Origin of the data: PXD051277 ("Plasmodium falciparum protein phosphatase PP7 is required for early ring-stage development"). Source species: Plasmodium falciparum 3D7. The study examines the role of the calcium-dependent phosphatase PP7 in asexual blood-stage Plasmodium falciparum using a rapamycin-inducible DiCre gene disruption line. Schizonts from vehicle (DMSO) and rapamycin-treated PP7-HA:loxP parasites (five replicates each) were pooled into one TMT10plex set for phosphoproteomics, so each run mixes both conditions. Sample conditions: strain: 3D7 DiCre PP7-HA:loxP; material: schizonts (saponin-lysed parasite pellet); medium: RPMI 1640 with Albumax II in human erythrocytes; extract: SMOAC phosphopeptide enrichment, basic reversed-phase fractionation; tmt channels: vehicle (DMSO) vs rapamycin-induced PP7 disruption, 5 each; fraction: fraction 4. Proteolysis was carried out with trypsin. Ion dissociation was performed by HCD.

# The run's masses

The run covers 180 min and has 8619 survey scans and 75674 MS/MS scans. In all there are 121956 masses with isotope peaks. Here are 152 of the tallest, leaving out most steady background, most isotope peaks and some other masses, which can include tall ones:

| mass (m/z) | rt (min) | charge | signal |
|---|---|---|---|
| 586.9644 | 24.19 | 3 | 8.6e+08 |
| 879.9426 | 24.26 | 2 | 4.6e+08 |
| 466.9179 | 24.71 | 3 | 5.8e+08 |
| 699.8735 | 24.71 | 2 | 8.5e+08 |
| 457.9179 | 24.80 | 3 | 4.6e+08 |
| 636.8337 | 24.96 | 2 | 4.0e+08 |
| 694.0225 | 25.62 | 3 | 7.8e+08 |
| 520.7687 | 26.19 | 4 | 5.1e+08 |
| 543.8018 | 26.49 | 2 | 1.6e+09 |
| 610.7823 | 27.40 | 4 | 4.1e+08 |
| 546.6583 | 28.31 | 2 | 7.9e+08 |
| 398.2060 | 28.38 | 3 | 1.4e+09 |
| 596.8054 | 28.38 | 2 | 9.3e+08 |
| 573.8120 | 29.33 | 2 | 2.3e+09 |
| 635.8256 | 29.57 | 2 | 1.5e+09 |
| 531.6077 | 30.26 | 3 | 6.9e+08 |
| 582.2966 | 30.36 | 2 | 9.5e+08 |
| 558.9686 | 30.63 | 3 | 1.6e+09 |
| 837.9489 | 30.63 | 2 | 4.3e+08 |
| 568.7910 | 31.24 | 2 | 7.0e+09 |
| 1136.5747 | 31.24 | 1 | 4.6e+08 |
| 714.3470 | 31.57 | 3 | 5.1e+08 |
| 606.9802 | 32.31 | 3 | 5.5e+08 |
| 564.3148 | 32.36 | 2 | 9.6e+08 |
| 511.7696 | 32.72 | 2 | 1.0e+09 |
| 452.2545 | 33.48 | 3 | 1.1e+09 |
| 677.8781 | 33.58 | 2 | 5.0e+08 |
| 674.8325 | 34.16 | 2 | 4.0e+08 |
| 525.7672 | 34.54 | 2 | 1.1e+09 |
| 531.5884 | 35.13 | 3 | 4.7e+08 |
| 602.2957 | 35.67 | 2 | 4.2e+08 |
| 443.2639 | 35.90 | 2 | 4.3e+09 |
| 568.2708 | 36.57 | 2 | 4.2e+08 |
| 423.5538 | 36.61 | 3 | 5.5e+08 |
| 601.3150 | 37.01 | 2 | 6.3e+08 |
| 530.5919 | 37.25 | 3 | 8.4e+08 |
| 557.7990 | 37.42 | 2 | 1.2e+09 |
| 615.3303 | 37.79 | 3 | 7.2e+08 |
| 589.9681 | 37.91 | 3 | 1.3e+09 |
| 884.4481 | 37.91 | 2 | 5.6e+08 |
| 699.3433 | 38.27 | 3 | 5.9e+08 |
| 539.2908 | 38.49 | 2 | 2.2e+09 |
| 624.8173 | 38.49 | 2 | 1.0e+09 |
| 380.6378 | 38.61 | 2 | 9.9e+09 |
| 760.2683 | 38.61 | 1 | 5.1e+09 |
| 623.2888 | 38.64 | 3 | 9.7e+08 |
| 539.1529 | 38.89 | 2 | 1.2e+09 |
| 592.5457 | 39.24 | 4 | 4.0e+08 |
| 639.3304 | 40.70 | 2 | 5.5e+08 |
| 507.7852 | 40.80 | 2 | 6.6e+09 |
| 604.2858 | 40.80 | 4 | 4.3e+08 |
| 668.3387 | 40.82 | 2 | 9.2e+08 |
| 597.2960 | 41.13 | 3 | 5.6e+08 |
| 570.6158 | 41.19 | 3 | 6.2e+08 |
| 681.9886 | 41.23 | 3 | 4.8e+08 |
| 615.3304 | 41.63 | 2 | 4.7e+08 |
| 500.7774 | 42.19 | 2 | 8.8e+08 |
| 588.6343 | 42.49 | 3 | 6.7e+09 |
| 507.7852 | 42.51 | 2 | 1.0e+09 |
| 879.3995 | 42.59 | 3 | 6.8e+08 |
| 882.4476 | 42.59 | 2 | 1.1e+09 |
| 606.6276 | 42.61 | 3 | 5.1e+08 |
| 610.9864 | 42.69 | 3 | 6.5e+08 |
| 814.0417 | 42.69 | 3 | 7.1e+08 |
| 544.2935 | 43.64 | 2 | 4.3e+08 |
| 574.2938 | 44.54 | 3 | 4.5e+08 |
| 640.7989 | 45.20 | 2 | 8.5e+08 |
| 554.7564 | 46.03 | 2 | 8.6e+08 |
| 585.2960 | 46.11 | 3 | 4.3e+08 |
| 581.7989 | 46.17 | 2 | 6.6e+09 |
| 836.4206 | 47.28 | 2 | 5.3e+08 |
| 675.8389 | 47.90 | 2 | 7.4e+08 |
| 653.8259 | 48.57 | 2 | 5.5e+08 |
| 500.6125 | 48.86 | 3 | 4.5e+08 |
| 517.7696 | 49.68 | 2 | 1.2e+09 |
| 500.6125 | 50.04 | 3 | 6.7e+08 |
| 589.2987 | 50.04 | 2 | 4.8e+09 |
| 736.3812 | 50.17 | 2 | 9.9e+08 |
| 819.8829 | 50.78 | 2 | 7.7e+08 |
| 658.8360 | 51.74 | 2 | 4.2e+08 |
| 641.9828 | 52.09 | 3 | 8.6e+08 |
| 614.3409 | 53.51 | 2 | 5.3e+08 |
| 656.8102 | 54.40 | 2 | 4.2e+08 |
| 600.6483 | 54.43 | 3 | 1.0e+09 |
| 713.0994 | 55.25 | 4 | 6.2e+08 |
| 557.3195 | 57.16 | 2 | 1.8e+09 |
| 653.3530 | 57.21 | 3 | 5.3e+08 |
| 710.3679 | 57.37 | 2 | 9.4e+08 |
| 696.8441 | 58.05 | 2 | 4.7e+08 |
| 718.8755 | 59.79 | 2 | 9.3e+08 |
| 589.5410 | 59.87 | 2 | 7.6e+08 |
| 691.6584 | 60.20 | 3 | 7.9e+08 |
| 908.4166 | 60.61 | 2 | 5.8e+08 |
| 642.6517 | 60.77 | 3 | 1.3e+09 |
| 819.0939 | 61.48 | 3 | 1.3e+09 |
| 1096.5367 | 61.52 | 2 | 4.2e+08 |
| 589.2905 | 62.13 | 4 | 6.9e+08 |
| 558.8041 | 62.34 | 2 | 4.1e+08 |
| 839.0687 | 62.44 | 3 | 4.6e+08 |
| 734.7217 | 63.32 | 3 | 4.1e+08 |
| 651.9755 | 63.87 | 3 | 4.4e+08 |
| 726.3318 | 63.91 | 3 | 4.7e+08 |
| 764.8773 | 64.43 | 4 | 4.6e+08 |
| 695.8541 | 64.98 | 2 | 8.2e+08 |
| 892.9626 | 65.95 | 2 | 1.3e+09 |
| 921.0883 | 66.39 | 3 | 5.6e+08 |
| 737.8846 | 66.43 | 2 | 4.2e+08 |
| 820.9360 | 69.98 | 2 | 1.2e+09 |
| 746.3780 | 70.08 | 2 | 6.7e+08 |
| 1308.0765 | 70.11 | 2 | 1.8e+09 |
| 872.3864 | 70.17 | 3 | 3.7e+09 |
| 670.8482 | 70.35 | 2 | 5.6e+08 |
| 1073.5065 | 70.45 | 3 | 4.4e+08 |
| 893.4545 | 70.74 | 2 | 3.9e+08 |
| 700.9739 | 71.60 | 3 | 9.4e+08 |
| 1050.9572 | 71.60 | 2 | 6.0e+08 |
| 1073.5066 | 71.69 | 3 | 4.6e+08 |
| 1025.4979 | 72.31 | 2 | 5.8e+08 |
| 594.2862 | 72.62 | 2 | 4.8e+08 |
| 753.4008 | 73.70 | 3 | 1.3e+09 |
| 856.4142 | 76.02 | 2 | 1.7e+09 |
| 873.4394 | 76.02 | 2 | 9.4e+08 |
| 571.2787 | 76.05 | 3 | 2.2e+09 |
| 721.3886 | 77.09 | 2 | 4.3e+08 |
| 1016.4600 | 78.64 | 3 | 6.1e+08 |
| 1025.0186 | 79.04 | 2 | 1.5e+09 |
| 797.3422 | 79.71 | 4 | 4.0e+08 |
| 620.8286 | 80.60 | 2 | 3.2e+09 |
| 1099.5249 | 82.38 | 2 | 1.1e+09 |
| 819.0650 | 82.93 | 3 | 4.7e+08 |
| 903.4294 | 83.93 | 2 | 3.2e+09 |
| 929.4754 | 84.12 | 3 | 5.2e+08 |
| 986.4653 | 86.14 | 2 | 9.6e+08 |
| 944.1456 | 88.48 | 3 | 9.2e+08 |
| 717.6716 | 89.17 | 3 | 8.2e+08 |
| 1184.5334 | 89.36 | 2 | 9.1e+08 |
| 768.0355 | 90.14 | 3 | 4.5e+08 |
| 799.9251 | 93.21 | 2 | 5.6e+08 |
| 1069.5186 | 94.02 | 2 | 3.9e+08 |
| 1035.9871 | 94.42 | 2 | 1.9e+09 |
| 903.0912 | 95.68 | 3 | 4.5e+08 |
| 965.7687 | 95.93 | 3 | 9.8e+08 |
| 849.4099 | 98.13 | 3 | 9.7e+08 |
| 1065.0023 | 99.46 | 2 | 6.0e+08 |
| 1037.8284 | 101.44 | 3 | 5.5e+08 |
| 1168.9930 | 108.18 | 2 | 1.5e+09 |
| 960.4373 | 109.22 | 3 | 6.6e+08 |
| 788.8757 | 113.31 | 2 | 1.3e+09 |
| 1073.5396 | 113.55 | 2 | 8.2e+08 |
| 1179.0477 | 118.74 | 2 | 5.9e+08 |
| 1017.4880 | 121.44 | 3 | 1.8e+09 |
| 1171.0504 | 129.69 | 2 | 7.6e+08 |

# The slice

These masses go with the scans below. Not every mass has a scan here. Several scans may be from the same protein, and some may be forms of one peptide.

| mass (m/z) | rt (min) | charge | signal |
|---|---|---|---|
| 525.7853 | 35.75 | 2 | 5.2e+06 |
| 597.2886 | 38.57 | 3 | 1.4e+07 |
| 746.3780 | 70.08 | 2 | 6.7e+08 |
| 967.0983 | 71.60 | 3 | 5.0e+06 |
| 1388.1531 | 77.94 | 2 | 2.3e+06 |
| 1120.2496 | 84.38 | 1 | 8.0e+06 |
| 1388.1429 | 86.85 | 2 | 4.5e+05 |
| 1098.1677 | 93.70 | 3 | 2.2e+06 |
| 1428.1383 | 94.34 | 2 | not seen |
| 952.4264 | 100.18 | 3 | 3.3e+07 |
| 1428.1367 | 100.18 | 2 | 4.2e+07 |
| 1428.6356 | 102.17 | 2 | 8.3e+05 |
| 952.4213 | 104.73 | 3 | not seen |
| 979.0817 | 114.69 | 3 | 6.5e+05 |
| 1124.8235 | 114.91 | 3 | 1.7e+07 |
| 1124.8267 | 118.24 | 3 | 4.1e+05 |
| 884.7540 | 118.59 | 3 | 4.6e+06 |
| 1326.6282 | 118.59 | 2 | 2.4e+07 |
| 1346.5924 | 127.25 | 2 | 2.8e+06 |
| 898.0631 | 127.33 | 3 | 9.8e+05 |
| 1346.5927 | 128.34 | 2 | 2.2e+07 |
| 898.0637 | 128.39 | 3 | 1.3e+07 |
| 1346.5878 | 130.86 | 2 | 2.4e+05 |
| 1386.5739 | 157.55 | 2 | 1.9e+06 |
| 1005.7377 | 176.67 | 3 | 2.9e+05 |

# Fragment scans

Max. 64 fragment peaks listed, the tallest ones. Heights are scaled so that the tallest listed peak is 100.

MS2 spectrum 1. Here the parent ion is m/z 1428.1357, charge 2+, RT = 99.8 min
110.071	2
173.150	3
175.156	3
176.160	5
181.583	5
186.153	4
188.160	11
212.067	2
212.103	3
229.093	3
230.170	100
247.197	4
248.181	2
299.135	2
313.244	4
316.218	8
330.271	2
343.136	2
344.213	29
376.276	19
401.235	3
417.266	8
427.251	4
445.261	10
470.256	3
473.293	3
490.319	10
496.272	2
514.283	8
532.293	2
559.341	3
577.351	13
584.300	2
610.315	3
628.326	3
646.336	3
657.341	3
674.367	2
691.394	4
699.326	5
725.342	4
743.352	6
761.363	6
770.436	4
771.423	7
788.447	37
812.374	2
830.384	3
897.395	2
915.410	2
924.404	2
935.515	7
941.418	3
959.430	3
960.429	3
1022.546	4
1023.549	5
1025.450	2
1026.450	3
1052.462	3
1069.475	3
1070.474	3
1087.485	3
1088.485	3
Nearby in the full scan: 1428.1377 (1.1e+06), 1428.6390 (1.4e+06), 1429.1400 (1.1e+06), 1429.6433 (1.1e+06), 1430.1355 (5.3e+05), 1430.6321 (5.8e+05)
Explained peaks:
ion	m/z
y1+ +K(+229.16)	376.276
y2+ +N	490.319
y3+ +S	577.351
y4+ +N	691.394
y5+ +P	788.447
y6+ +F	935.515
b1+ +(+229.16)-N	344.213
b2+ +T	445.261
b3+ +S	532.293
b4+ +N	646.336
b5+ +D	761.363
y2-NH3+	473.293
y3-H2O+	559.341
y4-NH3+	674.367
y5-H2O+	770.436
y5-NH3+	771.423
b2-H2O+	427.251
b3-H2O+	514.283
b4-H2O+	628.326
b5-H2O+	743.352
b6-H3PO4+	830.384
b7-H3PO4+	959.430
b8-H3PO4+	1087.485
a1+	316.218
a2+	417.266
internal PN	212.103
internal NN	229.093
internal PNS	299.135
internal NNN	343.136
intact tag	230.170
b7-H3PO4+ M+1	960.429
b8-H3PO4+ M+1	1088.485
Interpretation: (+229.16)-NTSNDS(+79.97)EQINNNLS(+79.97)FPNSNK(+229.16)
ID confidence: 99%
Lower-ranked matches: nothing close
From: Uncharacterized protein (PF3D7_0822900, Q8IB63)

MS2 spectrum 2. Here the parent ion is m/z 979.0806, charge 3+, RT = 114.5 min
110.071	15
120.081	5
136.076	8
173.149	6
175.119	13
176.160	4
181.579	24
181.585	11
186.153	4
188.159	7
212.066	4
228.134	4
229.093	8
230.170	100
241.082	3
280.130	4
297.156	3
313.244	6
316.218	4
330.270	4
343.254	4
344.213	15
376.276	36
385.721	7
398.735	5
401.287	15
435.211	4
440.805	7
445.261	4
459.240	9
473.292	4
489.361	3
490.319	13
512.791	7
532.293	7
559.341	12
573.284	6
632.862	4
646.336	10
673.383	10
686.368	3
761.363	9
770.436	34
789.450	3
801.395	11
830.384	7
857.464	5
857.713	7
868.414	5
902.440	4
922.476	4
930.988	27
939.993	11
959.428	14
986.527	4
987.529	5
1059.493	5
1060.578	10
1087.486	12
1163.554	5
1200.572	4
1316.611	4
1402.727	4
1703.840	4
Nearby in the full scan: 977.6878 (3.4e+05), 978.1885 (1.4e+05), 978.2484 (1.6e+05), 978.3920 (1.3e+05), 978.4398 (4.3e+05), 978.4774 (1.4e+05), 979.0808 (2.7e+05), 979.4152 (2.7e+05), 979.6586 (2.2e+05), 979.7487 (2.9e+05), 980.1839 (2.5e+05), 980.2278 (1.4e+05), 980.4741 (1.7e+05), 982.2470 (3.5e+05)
Compared with scan 1, the neutral mass is about 79.96 Da heavier. Shared peaks include scan 1's b1+, b2+, b3+, b4+, b5+, y1+ and y2+. Moved by the same mass: that scan's y5+ to 868.414.
Explained peaks:
ion	m/z
y1+ +K(+229.16)	376.276
y2+ +N	490.319
y5+ +PNS(+79.97)	868.414
b1+ +(+229.16)-N	344.213
b2+ +T	445.261
b3+ +S	532.293
b4+ +N	646.336
b5+ +D	761.363
y2-NH3+	473.292
y3-H3PO4+	559.341
y4-H3PO4+	673.383
y5-H3PO4+	770.436
y5-H3PO4++	385.721
b6-H3PO4+	830.384
b7-H3PO4+	959.428
b8-H3PO4+	1087.486
b9-H3PO4+	1200.572
a1+	316.218
immonium F	120.081
intact tag	230.170
Interpretation: (+229.16)-NTSNDS(+79.97)EQINNNLS(+79.97)FPNS(+79.97)NK(+229.16)
ID confidence: 98%
Lower-ranked matches: nothing close
From: Uncharacterized protein (PF3D7_0822900, Q8IB63)

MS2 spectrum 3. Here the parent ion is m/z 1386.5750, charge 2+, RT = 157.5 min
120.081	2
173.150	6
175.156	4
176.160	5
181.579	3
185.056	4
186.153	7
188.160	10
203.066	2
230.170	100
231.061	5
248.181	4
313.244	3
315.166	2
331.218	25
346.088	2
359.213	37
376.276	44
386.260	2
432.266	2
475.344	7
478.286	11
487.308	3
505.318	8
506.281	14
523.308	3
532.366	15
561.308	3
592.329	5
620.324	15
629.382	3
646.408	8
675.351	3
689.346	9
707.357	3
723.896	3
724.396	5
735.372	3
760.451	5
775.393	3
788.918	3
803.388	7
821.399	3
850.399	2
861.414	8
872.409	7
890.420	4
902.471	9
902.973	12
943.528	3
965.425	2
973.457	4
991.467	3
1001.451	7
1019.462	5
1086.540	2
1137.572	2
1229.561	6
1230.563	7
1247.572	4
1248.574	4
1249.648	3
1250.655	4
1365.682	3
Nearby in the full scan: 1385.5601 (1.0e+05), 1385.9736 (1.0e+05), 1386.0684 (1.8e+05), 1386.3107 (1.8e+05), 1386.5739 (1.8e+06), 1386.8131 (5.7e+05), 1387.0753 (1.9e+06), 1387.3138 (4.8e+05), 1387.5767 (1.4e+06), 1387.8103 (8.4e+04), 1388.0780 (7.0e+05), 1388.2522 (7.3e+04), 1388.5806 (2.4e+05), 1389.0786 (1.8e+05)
Explained peaks: none made
Interpretation: unassigned

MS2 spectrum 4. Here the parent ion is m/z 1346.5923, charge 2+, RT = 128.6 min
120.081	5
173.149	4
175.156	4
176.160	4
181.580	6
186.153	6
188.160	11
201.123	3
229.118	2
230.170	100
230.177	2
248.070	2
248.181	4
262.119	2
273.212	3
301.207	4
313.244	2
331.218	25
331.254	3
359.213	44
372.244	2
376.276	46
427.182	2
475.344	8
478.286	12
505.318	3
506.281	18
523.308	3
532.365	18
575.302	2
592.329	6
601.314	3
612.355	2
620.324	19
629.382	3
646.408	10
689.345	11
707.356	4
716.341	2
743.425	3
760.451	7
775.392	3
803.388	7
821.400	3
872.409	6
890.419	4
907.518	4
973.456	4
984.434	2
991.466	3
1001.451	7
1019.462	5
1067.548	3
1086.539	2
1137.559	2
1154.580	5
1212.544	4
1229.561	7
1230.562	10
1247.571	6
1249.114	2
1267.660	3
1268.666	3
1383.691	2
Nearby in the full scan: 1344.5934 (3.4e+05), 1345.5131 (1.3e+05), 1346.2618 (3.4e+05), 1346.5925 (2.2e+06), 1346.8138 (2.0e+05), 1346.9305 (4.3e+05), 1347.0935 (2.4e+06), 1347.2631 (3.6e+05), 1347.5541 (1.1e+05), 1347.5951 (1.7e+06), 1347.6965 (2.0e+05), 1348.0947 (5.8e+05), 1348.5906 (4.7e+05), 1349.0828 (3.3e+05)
Explained peaks:
ion	m/z
y1+ +K(+229.16)	376.276
y2+ +V	475.344
y3+ +G	532.365
y4+ +N	646.408
y5+ +N	760.451
y6+ +F	907.518
y7+ +C(+57.02)	1067.548
b1+ +(+229.16)-E	359.213
b2+ +F	506.281
b3+ +N	620.324
b4+ +S	707.356
b5+ +N	821.400
y4-NH3+	629.382
y5-NH3+	743.425
b4-H2O+	689.345
b5-H2O+	803.388
b6-H3PO4+	890.419
b7-H3PO4+	1019.462
b9-H3PO4+	1247.571
a1+	331.218
a2+	478.286
a3+	592.329
internal ID-CO	201.123
internal ID	229.118
internal FN	262.119
immonium F	120.081
intact tag	230.170
Interpretation: (+229.16)-EFNSNS(+79.97)EIDIS(+79.97)C(+57.02)FNNGVK(+229.16)
ID confidence: 99%
Lower-ranked matches: nothing close
From: Uncharacterized protein (PF3D7_0822900, Q8IB63)

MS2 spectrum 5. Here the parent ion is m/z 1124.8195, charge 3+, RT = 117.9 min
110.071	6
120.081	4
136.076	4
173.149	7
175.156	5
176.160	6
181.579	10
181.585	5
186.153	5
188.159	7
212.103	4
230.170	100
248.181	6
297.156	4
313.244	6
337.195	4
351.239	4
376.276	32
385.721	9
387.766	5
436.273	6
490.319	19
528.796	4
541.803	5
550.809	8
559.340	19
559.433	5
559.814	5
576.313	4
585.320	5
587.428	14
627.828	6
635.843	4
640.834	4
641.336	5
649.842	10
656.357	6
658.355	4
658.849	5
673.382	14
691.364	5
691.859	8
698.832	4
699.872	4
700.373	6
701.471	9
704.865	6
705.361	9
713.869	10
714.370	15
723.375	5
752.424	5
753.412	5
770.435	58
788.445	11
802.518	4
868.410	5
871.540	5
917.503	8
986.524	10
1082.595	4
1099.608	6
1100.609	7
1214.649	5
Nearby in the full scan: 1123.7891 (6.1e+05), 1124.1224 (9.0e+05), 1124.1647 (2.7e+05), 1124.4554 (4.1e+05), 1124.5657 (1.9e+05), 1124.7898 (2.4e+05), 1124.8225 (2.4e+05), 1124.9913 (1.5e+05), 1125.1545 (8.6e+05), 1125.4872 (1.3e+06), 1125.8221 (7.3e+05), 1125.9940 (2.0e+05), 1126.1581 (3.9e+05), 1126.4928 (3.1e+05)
Relative to scan 2, this peptide measures about 437.22 Da heavier. The peaks in common include scan 2's y1+, y2+ and y5+.
Explained peaks:
ion	m/z
y1+ +K(+229.16)	376.276
y2+ +N	490.319
y5+ +PNS(+79.97)	868.410
b1+ +(+229.16)-K(+229.16)	587.428
b2+ +N	701.471
b2++	351.239
b3+ +T	802.518
y3-H3PO4+	559.340
y4-H3PO4+	673.382
y4-H3PO4++	337.195
y5-H3PO4+	770.435
y5-H3PO4++	385.721
y6-H3PO4+	917.503
b4-H3PO4+	871.540
b4-H3PO4++	436.273
b6-H3PO4+	1100.609
b6-H3PO4++	550.809
b8-H3PO4++	698.832
a1+	559.433
immonium F	120.081
intact tag	230.170
Interpretation: (+229.16)-K(+229.16)NTS(+79.97)NDS(+79.97)EQINNNLS(+79.97)FPNS(+79.97)NK(+229.16)
ID confidence: 95%
Lower-ranked matches: nothing close
From: Uncharacterized protein (PF3D7_0822900, Q8IB63)

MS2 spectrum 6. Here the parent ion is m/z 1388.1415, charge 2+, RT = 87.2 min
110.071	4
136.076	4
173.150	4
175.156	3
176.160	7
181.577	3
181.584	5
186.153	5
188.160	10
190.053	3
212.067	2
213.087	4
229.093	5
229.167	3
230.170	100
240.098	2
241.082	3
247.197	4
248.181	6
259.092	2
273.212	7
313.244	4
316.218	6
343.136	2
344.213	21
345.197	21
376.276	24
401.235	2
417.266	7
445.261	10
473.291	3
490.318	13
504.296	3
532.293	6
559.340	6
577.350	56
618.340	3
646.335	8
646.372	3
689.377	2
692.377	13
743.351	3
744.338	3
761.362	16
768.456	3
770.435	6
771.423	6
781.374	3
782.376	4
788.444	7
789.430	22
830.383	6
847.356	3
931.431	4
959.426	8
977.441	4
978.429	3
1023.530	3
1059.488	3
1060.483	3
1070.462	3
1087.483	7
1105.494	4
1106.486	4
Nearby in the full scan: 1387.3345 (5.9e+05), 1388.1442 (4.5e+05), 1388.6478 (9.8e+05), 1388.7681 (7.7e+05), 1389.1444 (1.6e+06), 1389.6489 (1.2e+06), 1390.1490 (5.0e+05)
Compared with scan 1, this peptide measures about 79.99 Da lighter. Recurring here: that scan's b2+, b3+, b4+, b5+, y1+, y2+, y3+ and y5+.
Explained peaks:
ion	m/z
y1+ +K(+229.16)	376.276
y2+ +N	490.318
y3+ +S	577.350
y5+ +PN	788.444
b1+ +(+229.16)-N	344.213
b2+ +T	445.261
b3+ +S	532.293
b4+ +N	646.335
b5+ +D	761.362
b7+ +SE	977.441
b8+ +Q	1105.494
y2-NH3+	473.291
y3-H2O+	559.340
y5-H2O+	770.435
y5-NH3+	771.423
b5-H2O+	743.351
b5-NH3+	744.338
b6-H2O+	830.383
b7-H2O+	959.426
b8-H2O+	1087.483
a1+	316.218
a2+	417.266
a3+	504.296
a4+	618.340
internal NN	229.093
internal NNN	343.136
intact tag	230.170
Interpretation: (+229.16)-NTSNDSEQINNNLS(+79.97)FPNSNK(+229.16)
ID confidence: 80%
Lower-ranked matches: (+229.16)-NTSNDS(+79.97)EQINNNLSFPNSNK(+229.16) (confidence 5%)
From: Uncharacterized protein (PF3D7_0822900, Q8IB63)

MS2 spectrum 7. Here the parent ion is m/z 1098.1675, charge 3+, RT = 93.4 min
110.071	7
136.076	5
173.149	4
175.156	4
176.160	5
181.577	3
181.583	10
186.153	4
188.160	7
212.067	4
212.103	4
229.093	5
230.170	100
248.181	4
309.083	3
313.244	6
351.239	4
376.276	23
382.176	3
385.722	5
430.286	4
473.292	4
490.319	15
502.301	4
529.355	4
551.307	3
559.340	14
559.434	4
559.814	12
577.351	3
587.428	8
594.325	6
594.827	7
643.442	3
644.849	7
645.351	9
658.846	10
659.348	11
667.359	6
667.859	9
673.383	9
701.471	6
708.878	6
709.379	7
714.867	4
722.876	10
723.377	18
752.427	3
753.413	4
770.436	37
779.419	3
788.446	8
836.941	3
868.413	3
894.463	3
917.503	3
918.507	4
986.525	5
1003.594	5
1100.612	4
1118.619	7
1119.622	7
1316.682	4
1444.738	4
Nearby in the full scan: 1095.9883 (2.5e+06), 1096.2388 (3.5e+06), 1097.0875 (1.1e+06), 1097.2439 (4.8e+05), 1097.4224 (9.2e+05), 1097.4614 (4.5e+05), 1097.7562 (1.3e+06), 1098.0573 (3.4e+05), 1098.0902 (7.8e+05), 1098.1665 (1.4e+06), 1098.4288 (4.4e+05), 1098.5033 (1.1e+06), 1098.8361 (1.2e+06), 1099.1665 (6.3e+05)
Compared with scan 5, the neutral mass is about 79.96 Da lighter. The peaks in common include scan 5's b1+, b2+, b2++, y1+, y2+ and y5+.
Explained peaks:
ion	m/z
y1+ +K(+229.16)	376.276
y2+ +N	490.319
y5+ +PNS(+79.97)	868.413
b1+ +(+229.16)-K(+229.16)	587.428
b2+ +N	701.471
b2++	351.239
b5+ +TSN	1003.594
b5++	502.301
b6+ +D	1118.619
b6++	559.814
y2-NH3+	473.292
y3-H3PO4+	559.340
y4-H3PO4+	673.383
y5-H3PO4+	770.436
y5-H3PO4++	385.722
y6-H3PO4+	917.503
b6-H2O+	1100.612
b6-NH3++	551.307
b7-H3PO4++	594.325
b8-H3PO4+	1316.682
b8-H3PO4++	658.846
b9-H3PO4+	1444.738
b9-H3PO4++	722.876
b10-H3PO4++	779.419
a1+	559.434
intact tag	230.170
b7-H3PO4++ M+1	594.827
b8-H3PO4++ M+1	659.348
b6+ M+1	1119.622
Interpretation: (+229.16)-K(+229.16)NTSNDS(+79.97)EQINNNLS(+79.97)FPNS(+79.97)NK(+229.16)
ID confidence: 99%
Lower-ranked matches: nothing close
From: Uncharacterized protein (PF3D7_0822900, Q8IB63)

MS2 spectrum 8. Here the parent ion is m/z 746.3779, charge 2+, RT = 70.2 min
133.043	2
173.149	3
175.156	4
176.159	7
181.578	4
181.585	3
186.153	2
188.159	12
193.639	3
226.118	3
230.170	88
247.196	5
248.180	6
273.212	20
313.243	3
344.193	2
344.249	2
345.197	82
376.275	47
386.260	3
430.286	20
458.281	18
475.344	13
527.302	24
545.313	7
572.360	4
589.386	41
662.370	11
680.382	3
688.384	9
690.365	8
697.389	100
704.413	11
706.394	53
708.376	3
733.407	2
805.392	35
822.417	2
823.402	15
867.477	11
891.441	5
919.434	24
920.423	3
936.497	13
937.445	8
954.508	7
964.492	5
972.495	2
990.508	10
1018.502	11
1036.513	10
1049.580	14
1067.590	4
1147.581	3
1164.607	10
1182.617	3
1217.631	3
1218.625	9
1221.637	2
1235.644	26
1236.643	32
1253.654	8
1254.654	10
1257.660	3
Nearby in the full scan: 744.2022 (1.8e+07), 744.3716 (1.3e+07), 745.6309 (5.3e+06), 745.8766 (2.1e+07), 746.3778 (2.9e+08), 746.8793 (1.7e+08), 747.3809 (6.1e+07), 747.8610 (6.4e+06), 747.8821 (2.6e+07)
Explained peaks:
ion	m/z
y1+ +K(+229.16)	376.275
y2+ +V	475.344
y3+ +N	589.386
y4+ +D	704.413
y5+ +Y	867.477
b1+ +(+229.16)-D	345.197
b2+ +I	458.281
y3-NH3+	572.360
y4-NH3++	344.193
y6-H3PO4+	936.497
y7-H3PO4+	1049.580
b3-H3PO4+	527.302
b4-H3PO4+	690.365
b5-H3PO4+	805.392
b6-H3PO4+	919.434
b7-H3PO4+	1018.502
a2+	430.286
parent-H3PO4++	697.389
intact tag	230.170
Interpretation: (+229.16)-DIS(+79.97)YDNVK(+229.16)
ID confidence: 99%
Lower-ranked matches: nothing close
From: Uncharacterized protein (PF3D7_0822900, Q8IB63)

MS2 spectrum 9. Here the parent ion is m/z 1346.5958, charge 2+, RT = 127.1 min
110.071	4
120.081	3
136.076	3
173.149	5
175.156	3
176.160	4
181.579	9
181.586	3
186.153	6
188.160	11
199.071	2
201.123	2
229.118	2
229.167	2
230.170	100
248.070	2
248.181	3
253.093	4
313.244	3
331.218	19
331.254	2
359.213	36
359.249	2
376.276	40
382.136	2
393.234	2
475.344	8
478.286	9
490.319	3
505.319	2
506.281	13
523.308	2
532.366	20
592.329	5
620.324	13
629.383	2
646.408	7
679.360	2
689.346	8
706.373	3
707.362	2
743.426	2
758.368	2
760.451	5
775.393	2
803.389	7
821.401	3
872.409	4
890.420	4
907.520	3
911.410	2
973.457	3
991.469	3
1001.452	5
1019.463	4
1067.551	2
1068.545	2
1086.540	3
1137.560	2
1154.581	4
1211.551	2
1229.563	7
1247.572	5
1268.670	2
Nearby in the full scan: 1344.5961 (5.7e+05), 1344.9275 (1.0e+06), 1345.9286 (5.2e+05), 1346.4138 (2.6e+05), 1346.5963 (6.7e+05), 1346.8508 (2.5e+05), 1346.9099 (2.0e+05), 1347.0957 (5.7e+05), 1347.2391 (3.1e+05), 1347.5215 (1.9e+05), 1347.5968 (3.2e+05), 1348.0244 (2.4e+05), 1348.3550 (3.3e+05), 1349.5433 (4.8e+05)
Same precursor as scan 4, but 2 min earlier. Shared peaks include that scan's b5+, y1+, y2+, y3+, y4+, y5+, y6+ and y7+.
Explained peaks:
ion	m/z
y1+ +K(+229.16)	376.276
y2+ +V	475.344
y3+ +G	532.366
y4+ +N	646.408
y5+ +N	760.451
y6+ +F	907.520
y7+ +C(+57.02)	1067.551
b1+ +(+229.16)-E	359.213
b2+ +F	506.281
b3+ +N	620.324
b4+ +S	707.362
b5+ +N	821.401
y1-NH3+	359.249
y4-NH3+	629.383
y5-NH3+	743.426
b4-H2O+	689.346
b5-H2O+	803.389
b6-H3PO4+	890.420
b7-H3PO4+	1019.463
b9-H3PO4+	1247.572
a1+	331.218
a2+	478.286
a3+	592.329
a4+	679.360
internal ID-CO	201.123
internal ID	229.118
immonium F	120.081
intact tag	230.170
y7+ M+1	1068.545
Interpretation: (+229.16)-EFNSNS(+79.97)EIDIS(+79.97)C(+57.02)FNNGVK(+229.16)
ID confidence: 98%
Lower-ranked matches: nothing close
From: Uncharacterized protein (PF3D7_0822900, Q8IB63)

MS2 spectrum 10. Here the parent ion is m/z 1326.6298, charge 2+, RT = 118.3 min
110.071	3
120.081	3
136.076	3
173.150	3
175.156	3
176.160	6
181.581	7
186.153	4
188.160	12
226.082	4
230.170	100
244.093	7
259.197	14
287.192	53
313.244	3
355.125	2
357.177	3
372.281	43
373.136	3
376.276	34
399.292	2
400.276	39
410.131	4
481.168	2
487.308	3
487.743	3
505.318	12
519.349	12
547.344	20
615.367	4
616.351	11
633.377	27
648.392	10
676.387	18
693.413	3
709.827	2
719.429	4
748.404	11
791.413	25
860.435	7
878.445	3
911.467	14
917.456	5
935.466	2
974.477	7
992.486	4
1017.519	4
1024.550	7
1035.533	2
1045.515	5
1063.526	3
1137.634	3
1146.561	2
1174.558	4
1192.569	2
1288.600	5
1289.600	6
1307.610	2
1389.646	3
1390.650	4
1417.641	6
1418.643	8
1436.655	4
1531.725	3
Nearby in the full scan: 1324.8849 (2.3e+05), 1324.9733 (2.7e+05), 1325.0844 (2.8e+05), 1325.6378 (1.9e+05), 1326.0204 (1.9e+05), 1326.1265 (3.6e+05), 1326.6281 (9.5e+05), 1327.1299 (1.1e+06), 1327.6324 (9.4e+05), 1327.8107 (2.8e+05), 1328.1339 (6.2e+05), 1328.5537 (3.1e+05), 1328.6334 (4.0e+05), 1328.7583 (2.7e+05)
Explained peaks:
ion	m/z
y1+ +K(+229.16)	376.276
y2+ +E	505.318
y3+ +Q	633.377
y4+ +D	748.404
y5+ +Y	911.467
y6+ +I	1024.550
y7+ +I	1137.634
b1+ +(+229.16)-G	287.192
b2+ +I	400.276
b3+ +F	547.344
b4+ +E	676.387
b5+ +D	791.413
y2-H2O+	487.308
y3-H2O+	615.367
y3-NH3+	616.351
b6-H3PO4+	860.435
b7-H3PO4+	917.456
b8-H3PO4+	974.477
b9-H3PO4+	1045.515
b10-H3PO4+	1174.558
b11-H3PO4+	1288.600
b12-H3PO4+	1417.641
a1+	259.197
a2+	372.281
a3+	519.349
a4+	648.392
internal EN-H2O	226.082
internal EN	244.093
internal ENE-H2O	355.125
internal NEI	357.177
internal ENE	373.136
immonium F	120.081
immonium Y	136.076
intact tag	230.170
b11-H3PO4+ M+1	1289.600
b12-H3PO4+ M+1	1418.643
Interpretation: (+229.16)-GIFEDS(+79.97)GGAENEIIYDQEK(+229.16)
ID confidence: 99%
Lower-ranked matches: nothing close
From: Uncharacterized protein (PF3D7_0822900, Q8IB63)

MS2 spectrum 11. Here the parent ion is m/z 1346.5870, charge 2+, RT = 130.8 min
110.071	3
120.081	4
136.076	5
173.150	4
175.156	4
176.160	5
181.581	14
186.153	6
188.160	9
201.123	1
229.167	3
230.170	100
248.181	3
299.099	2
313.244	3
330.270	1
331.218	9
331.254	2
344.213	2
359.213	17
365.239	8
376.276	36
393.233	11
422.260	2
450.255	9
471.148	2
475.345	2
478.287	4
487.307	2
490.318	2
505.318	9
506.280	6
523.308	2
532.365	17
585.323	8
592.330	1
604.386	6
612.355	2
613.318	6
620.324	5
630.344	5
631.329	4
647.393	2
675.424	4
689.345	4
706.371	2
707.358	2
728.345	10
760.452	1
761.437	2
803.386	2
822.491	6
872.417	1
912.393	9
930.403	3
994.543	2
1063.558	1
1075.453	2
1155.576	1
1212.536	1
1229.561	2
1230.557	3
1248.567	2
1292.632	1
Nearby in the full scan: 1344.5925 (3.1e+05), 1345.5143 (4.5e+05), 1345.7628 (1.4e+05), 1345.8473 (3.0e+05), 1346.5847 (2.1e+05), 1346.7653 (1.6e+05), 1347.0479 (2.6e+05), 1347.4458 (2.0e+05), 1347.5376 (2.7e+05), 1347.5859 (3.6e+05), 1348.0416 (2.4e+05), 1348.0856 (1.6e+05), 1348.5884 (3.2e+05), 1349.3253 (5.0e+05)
Same precursor as scan 4, but 2 min later. Recurring here: scan 4's b1+, b2+, b3+, b4+, y1+, y2+, y3+ and y5+.
Explained peaks:
ion	m/z
y1+ +K(+229.16)	376.276
y2+ +V	475.345
y3+ +G	532.365
y5+ +NN	760.452
b1+ +(+229.16)-E	359.213
b2+ +F	506.280
b3+ +N	620.324
b4+ +S	707.358
b4-H2O+	689.345
b5-H2O+	803.386
a1+	331.218
a2+	478.287
a3+	592.330
immonium F	120.081
intact tag	230.170
Interpretation: (+229.16)-EFNSNS(+79.97)EIDIS(+79.97)C(+57.02)FNNGVK(+229.16)
ID confidence: 75%
Lower-ranked matches: (+229.16)-EFNS(+79.97)NSEIDIS(+79.97)C(+57.02)FNNGVK(+229.16) (confidence 10%)
From: Uncharacterized protein (PF3D7_0822900, Q8IB63)

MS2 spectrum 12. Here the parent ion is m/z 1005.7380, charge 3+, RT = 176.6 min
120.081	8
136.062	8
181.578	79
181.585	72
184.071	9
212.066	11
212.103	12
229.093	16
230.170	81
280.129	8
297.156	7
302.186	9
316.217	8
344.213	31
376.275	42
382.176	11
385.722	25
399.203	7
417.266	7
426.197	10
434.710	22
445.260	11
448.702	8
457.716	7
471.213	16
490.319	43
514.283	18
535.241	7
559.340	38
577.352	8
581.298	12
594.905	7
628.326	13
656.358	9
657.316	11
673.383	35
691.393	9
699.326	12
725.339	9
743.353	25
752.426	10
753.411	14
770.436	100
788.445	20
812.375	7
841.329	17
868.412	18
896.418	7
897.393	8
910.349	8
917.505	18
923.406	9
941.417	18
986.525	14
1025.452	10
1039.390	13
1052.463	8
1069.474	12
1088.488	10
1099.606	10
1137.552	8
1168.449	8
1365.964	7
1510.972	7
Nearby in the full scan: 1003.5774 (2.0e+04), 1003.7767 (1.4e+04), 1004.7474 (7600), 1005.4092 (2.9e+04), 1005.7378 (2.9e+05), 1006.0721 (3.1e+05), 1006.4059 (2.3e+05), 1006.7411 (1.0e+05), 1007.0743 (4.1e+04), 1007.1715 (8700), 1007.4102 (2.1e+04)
Against scan 2, this peptide measures about 79.97 Da heavier. Recurring here: scan 2's b1+, b2+, y1+, y2+ and y5+. Shifted by that mass: scan 2's b5+ to 841.329.
Explained peaks:
ion	m/z
y1+ +K(+229.16)	376.275
y2+ +N	490.319
y3+ +S(+79.97)	657.316
y5+ +PN	868.412
y5++	434.710
b1+ +(+229.16)-N	344.213
b2+ +T	445.260
b5+ +S(+79.97)ND	841.329
y3-H3PO4+	559.340
y4-H3PO4+	673.383
y5-H3PO4+	770.436
y5-H3PO4++	385.722
y5-NH3++	426.197
y6-H3PO4+	917.505
b3-H3PO4+	514.283
b4-H3PO4+	628.326
b5-H3PO4+	743.353
b6-H3PO4+	910.349
b7-H3PO4+	1039.390
a1+	316.217
a2+	417.266
internal PN	212.103
internal NN	229.093
immonium F	120.081
intact tag	230.170
Interpretation: (+229.16)-NTS(+79.97)NDS(+79.97)EQINNNLS(+79.97)FPNS(+79.97)NK(+229.16)
ID confidence: 95%
Lower-ranked matches: nothing close
From: Uncharacterized protein (PF3D7_0822900, Q8IB63)

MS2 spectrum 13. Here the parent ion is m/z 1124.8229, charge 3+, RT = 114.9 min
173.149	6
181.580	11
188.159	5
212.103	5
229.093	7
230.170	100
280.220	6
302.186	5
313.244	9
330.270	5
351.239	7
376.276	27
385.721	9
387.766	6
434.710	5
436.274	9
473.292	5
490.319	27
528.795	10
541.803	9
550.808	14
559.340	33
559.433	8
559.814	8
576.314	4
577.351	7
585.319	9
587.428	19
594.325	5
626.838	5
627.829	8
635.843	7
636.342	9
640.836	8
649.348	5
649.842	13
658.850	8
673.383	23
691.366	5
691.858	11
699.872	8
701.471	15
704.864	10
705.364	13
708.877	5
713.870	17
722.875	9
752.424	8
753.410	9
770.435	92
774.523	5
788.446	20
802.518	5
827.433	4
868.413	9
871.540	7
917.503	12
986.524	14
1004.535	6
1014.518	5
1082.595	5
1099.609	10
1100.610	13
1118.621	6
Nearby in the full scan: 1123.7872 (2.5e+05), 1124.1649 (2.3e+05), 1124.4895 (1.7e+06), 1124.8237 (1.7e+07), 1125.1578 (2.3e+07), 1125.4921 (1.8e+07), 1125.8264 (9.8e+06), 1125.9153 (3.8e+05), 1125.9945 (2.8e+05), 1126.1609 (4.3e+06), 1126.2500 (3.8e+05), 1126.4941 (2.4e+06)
Explained peaks: none made
Interpretation: unidentified

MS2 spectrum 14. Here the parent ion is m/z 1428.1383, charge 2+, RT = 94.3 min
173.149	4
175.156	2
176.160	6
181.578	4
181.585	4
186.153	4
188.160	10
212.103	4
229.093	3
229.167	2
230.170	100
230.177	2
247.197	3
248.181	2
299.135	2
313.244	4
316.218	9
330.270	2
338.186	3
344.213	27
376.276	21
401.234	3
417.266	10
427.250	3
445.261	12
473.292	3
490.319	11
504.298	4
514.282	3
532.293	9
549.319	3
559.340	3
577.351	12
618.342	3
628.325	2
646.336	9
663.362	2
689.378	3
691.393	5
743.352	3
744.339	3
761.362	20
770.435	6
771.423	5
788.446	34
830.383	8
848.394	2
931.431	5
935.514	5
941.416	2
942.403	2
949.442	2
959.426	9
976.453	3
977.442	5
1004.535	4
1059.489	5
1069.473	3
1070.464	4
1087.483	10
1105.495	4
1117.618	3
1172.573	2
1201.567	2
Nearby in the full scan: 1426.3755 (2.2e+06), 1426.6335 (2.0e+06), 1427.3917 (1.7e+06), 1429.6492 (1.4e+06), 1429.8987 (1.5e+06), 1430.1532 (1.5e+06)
The same precursor as scan 1, but 5 min earlier. Recurring here: scan 1's b4+, b5+, y1+, y2+, y3+, y4+, y5+ and y6+.
Explained peaks:
ion	m/z
y1+ +K(+229.16)	376.276
y2+ +N	490.319
y3+ +S	577.351
y4+ +N	691.393
y5+ +P	788.446
y6+ +F	935.514
b1+ +(+229.16)-N	344.213
b2+ +T	445.261
b3+ +S	532.293
b4+ +N	646.336
b5+ +D	761.362
y2-NH3+	473.292
y3-H2O+	559.340
y5-H2O+	770.435
y5-NH3+	771.423
y7-H3PO4+	1004.535
y8-H3PO4+	1117.618
b2-H2O+	427.250
b3-H2O+	514.282
b4-H2O+	628.325
b5-H2O+	743.352
b5-NH3+	744.339
b6-H3PO4+	830.383
b7-H3PO4+	959.426
b8-H3PO4+	1087.483
a1+	316.218
a2+	417.266
a3+	504.298
a4+	618.342
internal PN	212.103
internal NN	229.093
internal PNS	299.135
intact tag	230.170
Interpretation: (+229.16)-NTSNDS(+79.97)EQINNNLS(+79.97)FPNSNK(+229.16)
ID confidence: 99%
Lower-ranked matches: nothing close
From: Uncharacterized protein (PF3D7_0822900, Q8IB63)

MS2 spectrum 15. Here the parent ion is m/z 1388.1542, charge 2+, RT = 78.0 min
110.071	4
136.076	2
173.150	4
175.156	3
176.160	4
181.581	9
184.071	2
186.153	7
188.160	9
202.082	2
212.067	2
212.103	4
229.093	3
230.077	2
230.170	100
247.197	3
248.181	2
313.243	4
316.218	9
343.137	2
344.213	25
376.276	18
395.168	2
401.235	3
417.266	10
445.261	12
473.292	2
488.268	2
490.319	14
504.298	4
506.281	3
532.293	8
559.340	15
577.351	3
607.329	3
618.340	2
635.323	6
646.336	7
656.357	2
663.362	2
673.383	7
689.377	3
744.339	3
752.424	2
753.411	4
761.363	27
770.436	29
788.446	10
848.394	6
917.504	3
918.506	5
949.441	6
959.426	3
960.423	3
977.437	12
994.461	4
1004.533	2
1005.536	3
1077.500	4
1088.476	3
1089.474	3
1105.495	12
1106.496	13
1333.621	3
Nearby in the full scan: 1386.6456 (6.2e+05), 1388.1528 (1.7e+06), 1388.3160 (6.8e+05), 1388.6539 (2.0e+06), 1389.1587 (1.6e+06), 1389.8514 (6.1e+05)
Compared with scan 1, the neutral mass is about 79.96 Da lighter. Recurring here: that scan's b1+, b2+, b3+, b4+, b5+, y1+ and y2+.
Explained peaks:
ion	m/z
y1+ +K(+229.16)	376.276
y2+ +N	490.319
b1+ +(+229.16)-N	344.213
b2+ +T	445.261
b3+ +S	532.293
b4+ +N	646.336
b5+ +D	761.363
b6+ +S	848.394
b7+ +E	977.437
b8+ +Q	1105.495
y2-NH3+	473.292
y3-H3PO4+	559.340
y4-H3PO4+	673.383
y5-H3PO4+	770.436
y6-H3PO4+	917.504
y7-H3PO4+	1004.533
b5-NH3+	744.339
b7-H2O+	959.426
b8-NH3+	1088.476
a1+	316.218
a2+	417.266
a3+	504.298
a4+	618.340
a7+	949.441
a8+	1077.500
internal SN-H2O	184.071
internal SN	202.082
internal PN	212.103
internal NN	229.093
internal ND	230.077
internal NNN	343.137
intact tag	230.170
y7-H3PO4+ M+1	1005.536
b8-NH3+ M+1	1089.474
b8+ M+1	1106.496
Interpretation: (+229.16)-NTSNDSEQINNNLSFPNS(+79.97)NK(+229.16)
ID confidence: 65%
Lower-ranked matches: (+229.16)-NTSNDSEQINNNLS(+79.97)FPNSNK(+229.16) (confidence 35%)
From: Uncharacterized protein (PF3D7_0822900, Q8IB63)

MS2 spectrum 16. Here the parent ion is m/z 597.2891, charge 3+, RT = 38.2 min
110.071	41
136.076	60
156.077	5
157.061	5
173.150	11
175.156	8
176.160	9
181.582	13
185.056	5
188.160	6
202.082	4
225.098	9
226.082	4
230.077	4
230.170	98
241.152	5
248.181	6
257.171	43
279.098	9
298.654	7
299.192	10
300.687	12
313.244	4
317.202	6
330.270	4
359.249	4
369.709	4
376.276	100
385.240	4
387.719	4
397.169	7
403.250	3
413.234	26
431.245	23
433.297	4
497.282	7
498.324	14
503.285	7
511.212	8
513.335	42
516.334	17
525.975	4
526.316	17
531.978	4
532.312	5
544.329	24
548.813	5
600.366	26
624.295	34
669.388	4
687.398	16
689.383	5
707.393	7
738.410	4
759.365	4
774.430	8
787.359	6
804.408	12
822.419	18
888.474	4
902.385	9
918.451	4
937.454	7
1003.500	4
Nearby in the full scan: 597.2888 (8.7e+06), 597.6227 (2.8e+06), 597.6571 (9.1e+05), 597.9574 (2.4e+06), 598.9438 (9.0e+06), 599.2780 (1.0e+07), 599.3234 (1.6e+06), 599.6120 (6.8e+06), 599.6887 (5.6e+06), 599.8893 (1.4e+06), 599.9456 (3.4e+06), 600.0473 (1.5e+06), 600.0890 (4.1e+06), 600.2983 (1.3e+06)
Explained peaks:
ion	m/z
y1+ +K(+229.16)	376.276
y2+ +H	513.335
y2++	257.171
y3+ +S	600.366
y3++	300.687
y4+ +S	687.398
y5+ +S	774.430
y5++	387.719
y6+ +N	888.474
y7+ +N(+0.98)	1003.500
b1+ +(+229.16)-S	317.202
b2+ +N	431.245
b3+ +I	544.329
b4+ +Y(+79.97)	787.359
b5+ +N(+0.98)	902.385
y1-NH3+	359.249
y4-H2O+	669.388
b2-H2O+	413.234
b3-H2O+	526.316
a2+	403.250
a3+	516.334
a4+	759.365
internal NS	202.082
internal SH	225.098
internal N(+0.98)N	230.077
immonium H	110.071
immonium Y	136.076
intact tag	230.170
Interpretation: (+229.16)-SNIY(+79.97)N(+0.98)NSSSHK(+229.16)
ID confidence: 85%
Lower-ranked matches: nothing close
From: Uncharacterized protein (PF3D7_0822900, Q8IB63)

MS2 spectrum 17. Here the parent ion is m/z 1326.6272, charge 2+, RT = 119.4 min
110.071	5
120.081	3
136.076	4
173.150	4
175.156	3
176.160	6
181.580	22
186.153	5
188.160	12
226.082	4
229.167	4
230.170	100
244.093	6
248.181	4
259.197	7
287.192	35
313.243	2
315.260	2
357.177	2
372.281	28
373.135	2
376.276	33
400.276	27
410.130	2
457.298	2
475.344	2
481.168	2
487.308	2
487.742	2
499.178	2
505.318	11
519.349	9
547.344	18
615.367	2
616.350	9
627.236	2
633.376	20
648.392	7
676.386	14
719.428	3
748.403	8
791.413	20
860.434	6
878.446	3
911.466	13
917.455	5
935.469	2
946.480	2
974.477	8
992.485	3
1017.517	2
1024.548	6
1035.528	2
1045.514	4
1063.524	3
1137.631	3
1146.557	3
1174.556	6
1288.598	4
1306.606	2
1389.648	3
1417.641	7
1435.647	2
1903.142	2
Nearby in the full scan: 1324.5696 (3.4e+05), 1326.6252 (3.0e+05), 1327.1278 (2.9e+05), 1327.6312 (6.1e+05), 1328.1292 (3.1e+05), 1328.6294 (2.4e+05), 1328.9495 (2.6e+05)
Same precursor as scan 10. Shared peaks include scan 10's b5+, y1+, y2+, y3+, y4+, y5+, y6+ and y7+.
Explained peaks:
ion	m/z
y1+ +K(+229.16)	376.276
y2+ +E	505.318
y3+ +Q	633.376
y4+ +D	748.403
y5+ +Y	911.466
y6+ +I	1024.548
y7+ +I	1137.631
b1+ +(+229.16)-G	287.192
b2+ +I	400.276
b3+ +F	547.344
b4+ +E	676.386
b5+ +D	791.413
y2-H2O+	487.308
y3-H2O+	615.367
y3-NH3+	616.350
b6-H3PO4+	860.434
b7-H3PO4+	917.455
b8-H3PO4+	974.477
b9-H3PO4+	1045.514
b10-H3PO4+	1174.556
b11-H3PO4+	1288.598
b12-H3PO4+	1417.641
a1+	259.197
a2+	372.281
a3+	519.349
a4+	648.392
internal EN-H2O	226.082
internal EN	244.093
internal NEI	357.177
internal ENE	373.135
immonium F	120.081
immonium Y	136.076
intact tag	230.170
Interpretation: (+229.16)-GIFEDS(+79.97)GGAENEIIYDQEK(+229.16)
ID confidence: 99%
Lower-ranked matches: nothing close
From: Uncharacterized protein (PF3D7_0822900, Q8IB63)

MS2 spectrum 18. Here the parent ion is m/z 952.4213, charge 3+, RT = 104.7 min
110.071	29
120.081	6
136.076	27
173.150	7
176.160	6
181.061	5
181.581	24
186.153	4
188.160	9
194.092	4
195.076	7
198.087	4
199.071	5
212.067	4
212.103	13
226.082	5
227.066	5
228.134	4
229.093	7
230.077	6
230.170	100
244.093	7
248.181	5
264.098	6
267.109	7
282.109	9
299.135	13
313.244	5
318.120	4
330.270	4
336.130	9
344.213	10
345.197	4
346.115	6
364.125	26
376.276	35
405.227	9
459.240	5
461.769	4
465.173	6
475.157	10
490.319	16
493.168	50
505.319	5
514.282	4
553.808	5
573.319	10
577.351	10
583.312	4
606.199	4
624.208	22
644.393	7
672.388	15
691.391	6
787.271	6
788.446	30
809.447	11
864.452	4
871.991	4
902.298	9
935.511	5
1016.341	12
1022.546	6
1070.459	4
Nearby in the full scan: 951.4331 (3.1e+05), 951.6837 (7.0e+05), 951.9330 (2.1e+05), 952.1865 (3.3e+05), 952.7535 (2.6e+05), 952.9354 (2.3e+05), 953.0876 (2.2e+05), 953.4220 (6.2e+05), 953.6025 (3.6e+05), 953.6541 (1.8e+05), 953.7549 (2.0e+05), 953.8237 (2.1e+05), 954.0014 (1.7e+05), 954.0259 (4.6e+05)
Same neutral mass as scan 1, at another charge, but 5 min later. A modification may sit on another residue here, which would move the fragments between the two sites. Recurring here: scan 1's b1+, y1+, y2+, y3+, y4+, y5+ and y6+.
Explained peaks:
ion	m/z
y1+ +K(+229.16)	376.276
y2+ +N	490.319
y3+ +S	577.351
y4+ +N	691.391
y5+ +P	788.446
y6+ +F	935.511
y7+ +S	1022.546
b1+ +(+229.16)-N	344.213
b3-H3PO4+	514.282
immonium F	120.081
intact tag	230.170
Interpretation: (+229.16)-NTS(+79.97)NDS(+79.97)EQINNNLSFPNSNK(+229.16)
ID confidence: 55%
Lower-ranked matches: (+229.16)-NT(+79.97)SNDS(+79.97)EQINNNLSFPNSNK(+229.16) (confidence 30%)
From: Uncharacterized protein (PF3D7_0822900, Q8IB63)

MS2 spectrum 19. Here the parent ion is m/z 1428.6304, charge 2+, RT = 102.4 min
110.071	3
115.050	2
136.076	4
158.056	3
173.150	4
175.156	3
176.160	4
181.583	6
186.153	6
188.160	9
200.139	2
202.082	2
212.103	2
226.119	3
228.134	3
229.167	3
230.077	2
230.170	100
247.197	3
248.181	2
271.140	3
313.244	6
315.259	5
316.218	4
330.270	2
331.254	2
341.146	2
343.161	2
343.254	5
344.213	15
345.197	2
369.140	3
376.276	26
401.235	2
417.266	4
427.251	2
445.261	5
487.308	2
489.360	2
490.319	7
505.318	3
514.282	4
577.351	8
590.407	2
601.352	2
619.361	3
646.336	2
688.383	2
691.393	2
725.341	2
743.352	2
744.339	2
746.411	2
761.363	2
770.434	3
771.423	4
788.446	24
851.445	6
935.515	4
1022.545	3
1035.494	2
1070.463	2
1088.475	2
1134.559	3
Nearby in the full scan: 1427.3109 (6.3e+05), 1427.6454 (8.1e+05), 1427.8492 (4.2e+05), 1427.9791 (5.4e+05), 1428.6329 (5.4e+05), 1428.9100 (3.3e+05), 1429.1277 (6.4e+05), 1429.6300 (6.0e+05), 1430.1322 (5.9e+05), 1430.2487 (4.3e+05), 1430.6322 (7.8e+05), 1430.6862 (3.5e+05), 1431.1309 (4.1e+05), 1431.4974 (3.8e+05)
Explained peaks:
ion	m/z
y1+ +K(+229.16)	376.276
y2+ +N	490.319
y3+ +S	577.351
y4+ +N	691.393
y5+ +P	788.446
y6+ +F	935.515
b1+ +(+229.16)-N	344.213
b2+ +T	445.261
b4+ +SN	646.336
b5+ +D	761.363
y5-H2O+	770.434
y5-NH3+	771.423
y13-H3PO4++	851.445
b2-H2O+	427.251
b3-H2O+	514.282
b5-H2O+	743.352
b5-NH3+	744.339
b8-H3PO4+	1088.475
a1+	316.218
a2+	417.266
intact tag	230.170
Interpretation: (+229.16)-NTSNDS(+79.97)EQ(+0.98)INNNLS(+79.97)FPNSNK(+229.16)
ID confidence: 45%
Lower-ranked matches: (+229.16)-NTSNDS(+79.97)EQINN(+0.98)NLS(+79.97)FPNSNK(+229.16) (confidence 15%); (+229.16)-NTSNDS(+79.97)EQIN(+0.98)NNLS(+79.97)FPNSNK(+229.16) (confidence 10%); (+229.16)-NTSNDS(+79.97)EQINNN(+0.98)LS(+79.97)FPNSNK(+229.16) (confidence 10%)
From: Uncharacterized protein (PF3D7_0822900, Q8IB63), if the peptide is right

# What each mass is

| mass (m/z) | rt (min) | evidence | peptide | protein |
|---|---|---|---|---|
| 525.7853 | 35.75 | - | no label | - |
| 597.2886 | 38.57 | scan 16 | (+229.16)-SNIY(+79.97)N(+0.98)NSSSHK(+229.16) | Uncharacterized protein (Q8IB63) |
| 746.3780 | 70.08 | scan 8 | (+229.16)-DIS(+79.97)YDNVK(+229.16) | Uncharacterized protein (Q8IB63) |
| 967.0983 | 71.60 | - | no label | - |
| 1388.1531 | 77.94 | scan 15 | (+229.16)-NTSNDSEQINNNLSFPNS(+79.97)NK(+229.16) (site uncertain) | Uncharacterized protein (Q8IB63) |
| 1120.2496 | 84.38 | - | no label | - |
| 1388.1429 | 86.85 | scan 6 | (+229.16)-NTSNDSEQINNNLS(+79.97)FPNSNK(+229.16) (site uncertain) | Uncharacterized protein (Q8IB63) |
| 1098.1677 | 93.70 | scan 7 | (+229.16)-K(+229.16)NTSNDS(+79.97)EQINNNLS(+79.97)FPNS(+79.97)NK(+229.16) | Uncharacterized protein (Q8IB63) |
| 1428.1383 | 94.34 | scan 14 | (+229.16)-NTSNDS(+79.97)EQINNNLS(+79.97)FPNSNK(+229.16) | Uncharacterized protein (Q8IB63) |
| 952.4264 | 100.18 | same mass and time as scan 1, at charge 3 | (+229.16)-NTSNDS(+79.97)EQINNNLS(+79.97)FPNSNK(+229.16) | Uncharacterized protein (Q8IB63) |
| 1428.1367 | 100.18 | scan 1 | (+229.16)-NTSNDS(+79.97)EQINNNLS(+79.97)FPNSNK(+229.16) | Uncharacterized protein (Q8IB63) |
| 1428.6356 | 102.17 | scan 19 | (+229.16)-NTSNDS(+79.97)EQ(+0.98)INNNLS(+79.97)FPNSNK(+229.16) (only a guess) | Uncharacterized protein (Q8IB63), if the peptide is right |
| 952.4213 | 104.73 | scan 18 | (+229.16)-NTS(+79.97)NDS(+79.97)EQINNNLSFPNSNK(+229.16) (site uncertain) | Uncharacterized protein (Q8IB63) |
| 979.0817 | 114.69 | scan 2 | (+229.16)-NTSNDS(+79.97)EQINNNLS(+79.97)FPNS(+79.97)NK(+229.16) | Uncharacterized protein (Q8IB63) |
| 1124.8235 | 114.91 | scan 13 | no label | - |
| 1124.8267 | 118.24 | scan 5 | (+229.16)-K(+229.16)NTS(+79.97)NDS(+79.97)EQINNNLS(+79.97)FPNS(+79.97)NK(+229.16) | Uncharacterized protein (Q8IB63) |
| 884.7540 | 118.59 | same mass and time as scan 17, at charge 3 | (+229.16)-GIFEDS(+79.97)GGAENEIIYDQEK(+229.16) | Uncharacterized protein (Q8IB63) |
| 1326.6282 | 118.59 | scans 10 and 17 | (+229.16)-GIFEDS(+79.97)GGAENEIIYDQEK(+229.16) | Uncharacterized protein (Q8IB63) |
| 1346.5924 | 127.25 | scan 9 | (+229.16)-EFNSNS(+79.97)EIDIS(+79.97)C(+57.02)FNNGVK(+229.16) | Uncharacterized protein (Q8IB63) |
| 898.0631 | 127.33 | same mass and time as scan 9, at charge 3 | (+229.16)-EFNSNS(+79.97)EIDIS(+79.97)C(+57.02)FNNGVK(+229.16) | Uncharacterized protein (Q8IB63) |
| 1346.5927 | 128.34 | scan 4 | (+229.16)-EFNSNS(+79.97)EIDIS(+79.97)C(+57.02)FNNGVK(+229.16) | Uncharacterized protein (Q8IB63) |
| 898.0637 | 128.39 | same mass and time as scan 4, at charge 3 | (+229.16)-EFNSNS(+79.97)EIDIS(+79.97)C(+57.02)FNNGVK(+229.16) | Uncharacterized protein (Q8IB63) |
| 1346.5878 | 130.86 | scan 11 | (+229.16)-EFNSNS(+79.97)EIDIS(+79.97)C(+57.02)FNNGVK(+229.16) (site uncertain) | Uncharacterized protein (Q8IB63) |
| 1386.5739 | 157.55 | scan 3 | no label | - |
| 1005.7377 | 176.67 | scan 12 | (+229.16)-NTS(+79.97)NDS(+79.97)EQINNNLS(+79.97)FPNS(+79.97)NK(+229.16) | Uncharacterized protein (Q8IB63) |

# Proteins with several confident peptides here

- Scans 1, 2, 4, 5, 6, 7, 8, 9, 10, 11, 12, 14, 15, 16, 17 and 18: 6 peptides of Uncharacterized protein (PF3D7_0822900, Q8IB63). These scans cover residues 996-1006, 1014-1052, 1059-1077 and 1112-1119 of its 1176 residues. Scan 19 may belong here too.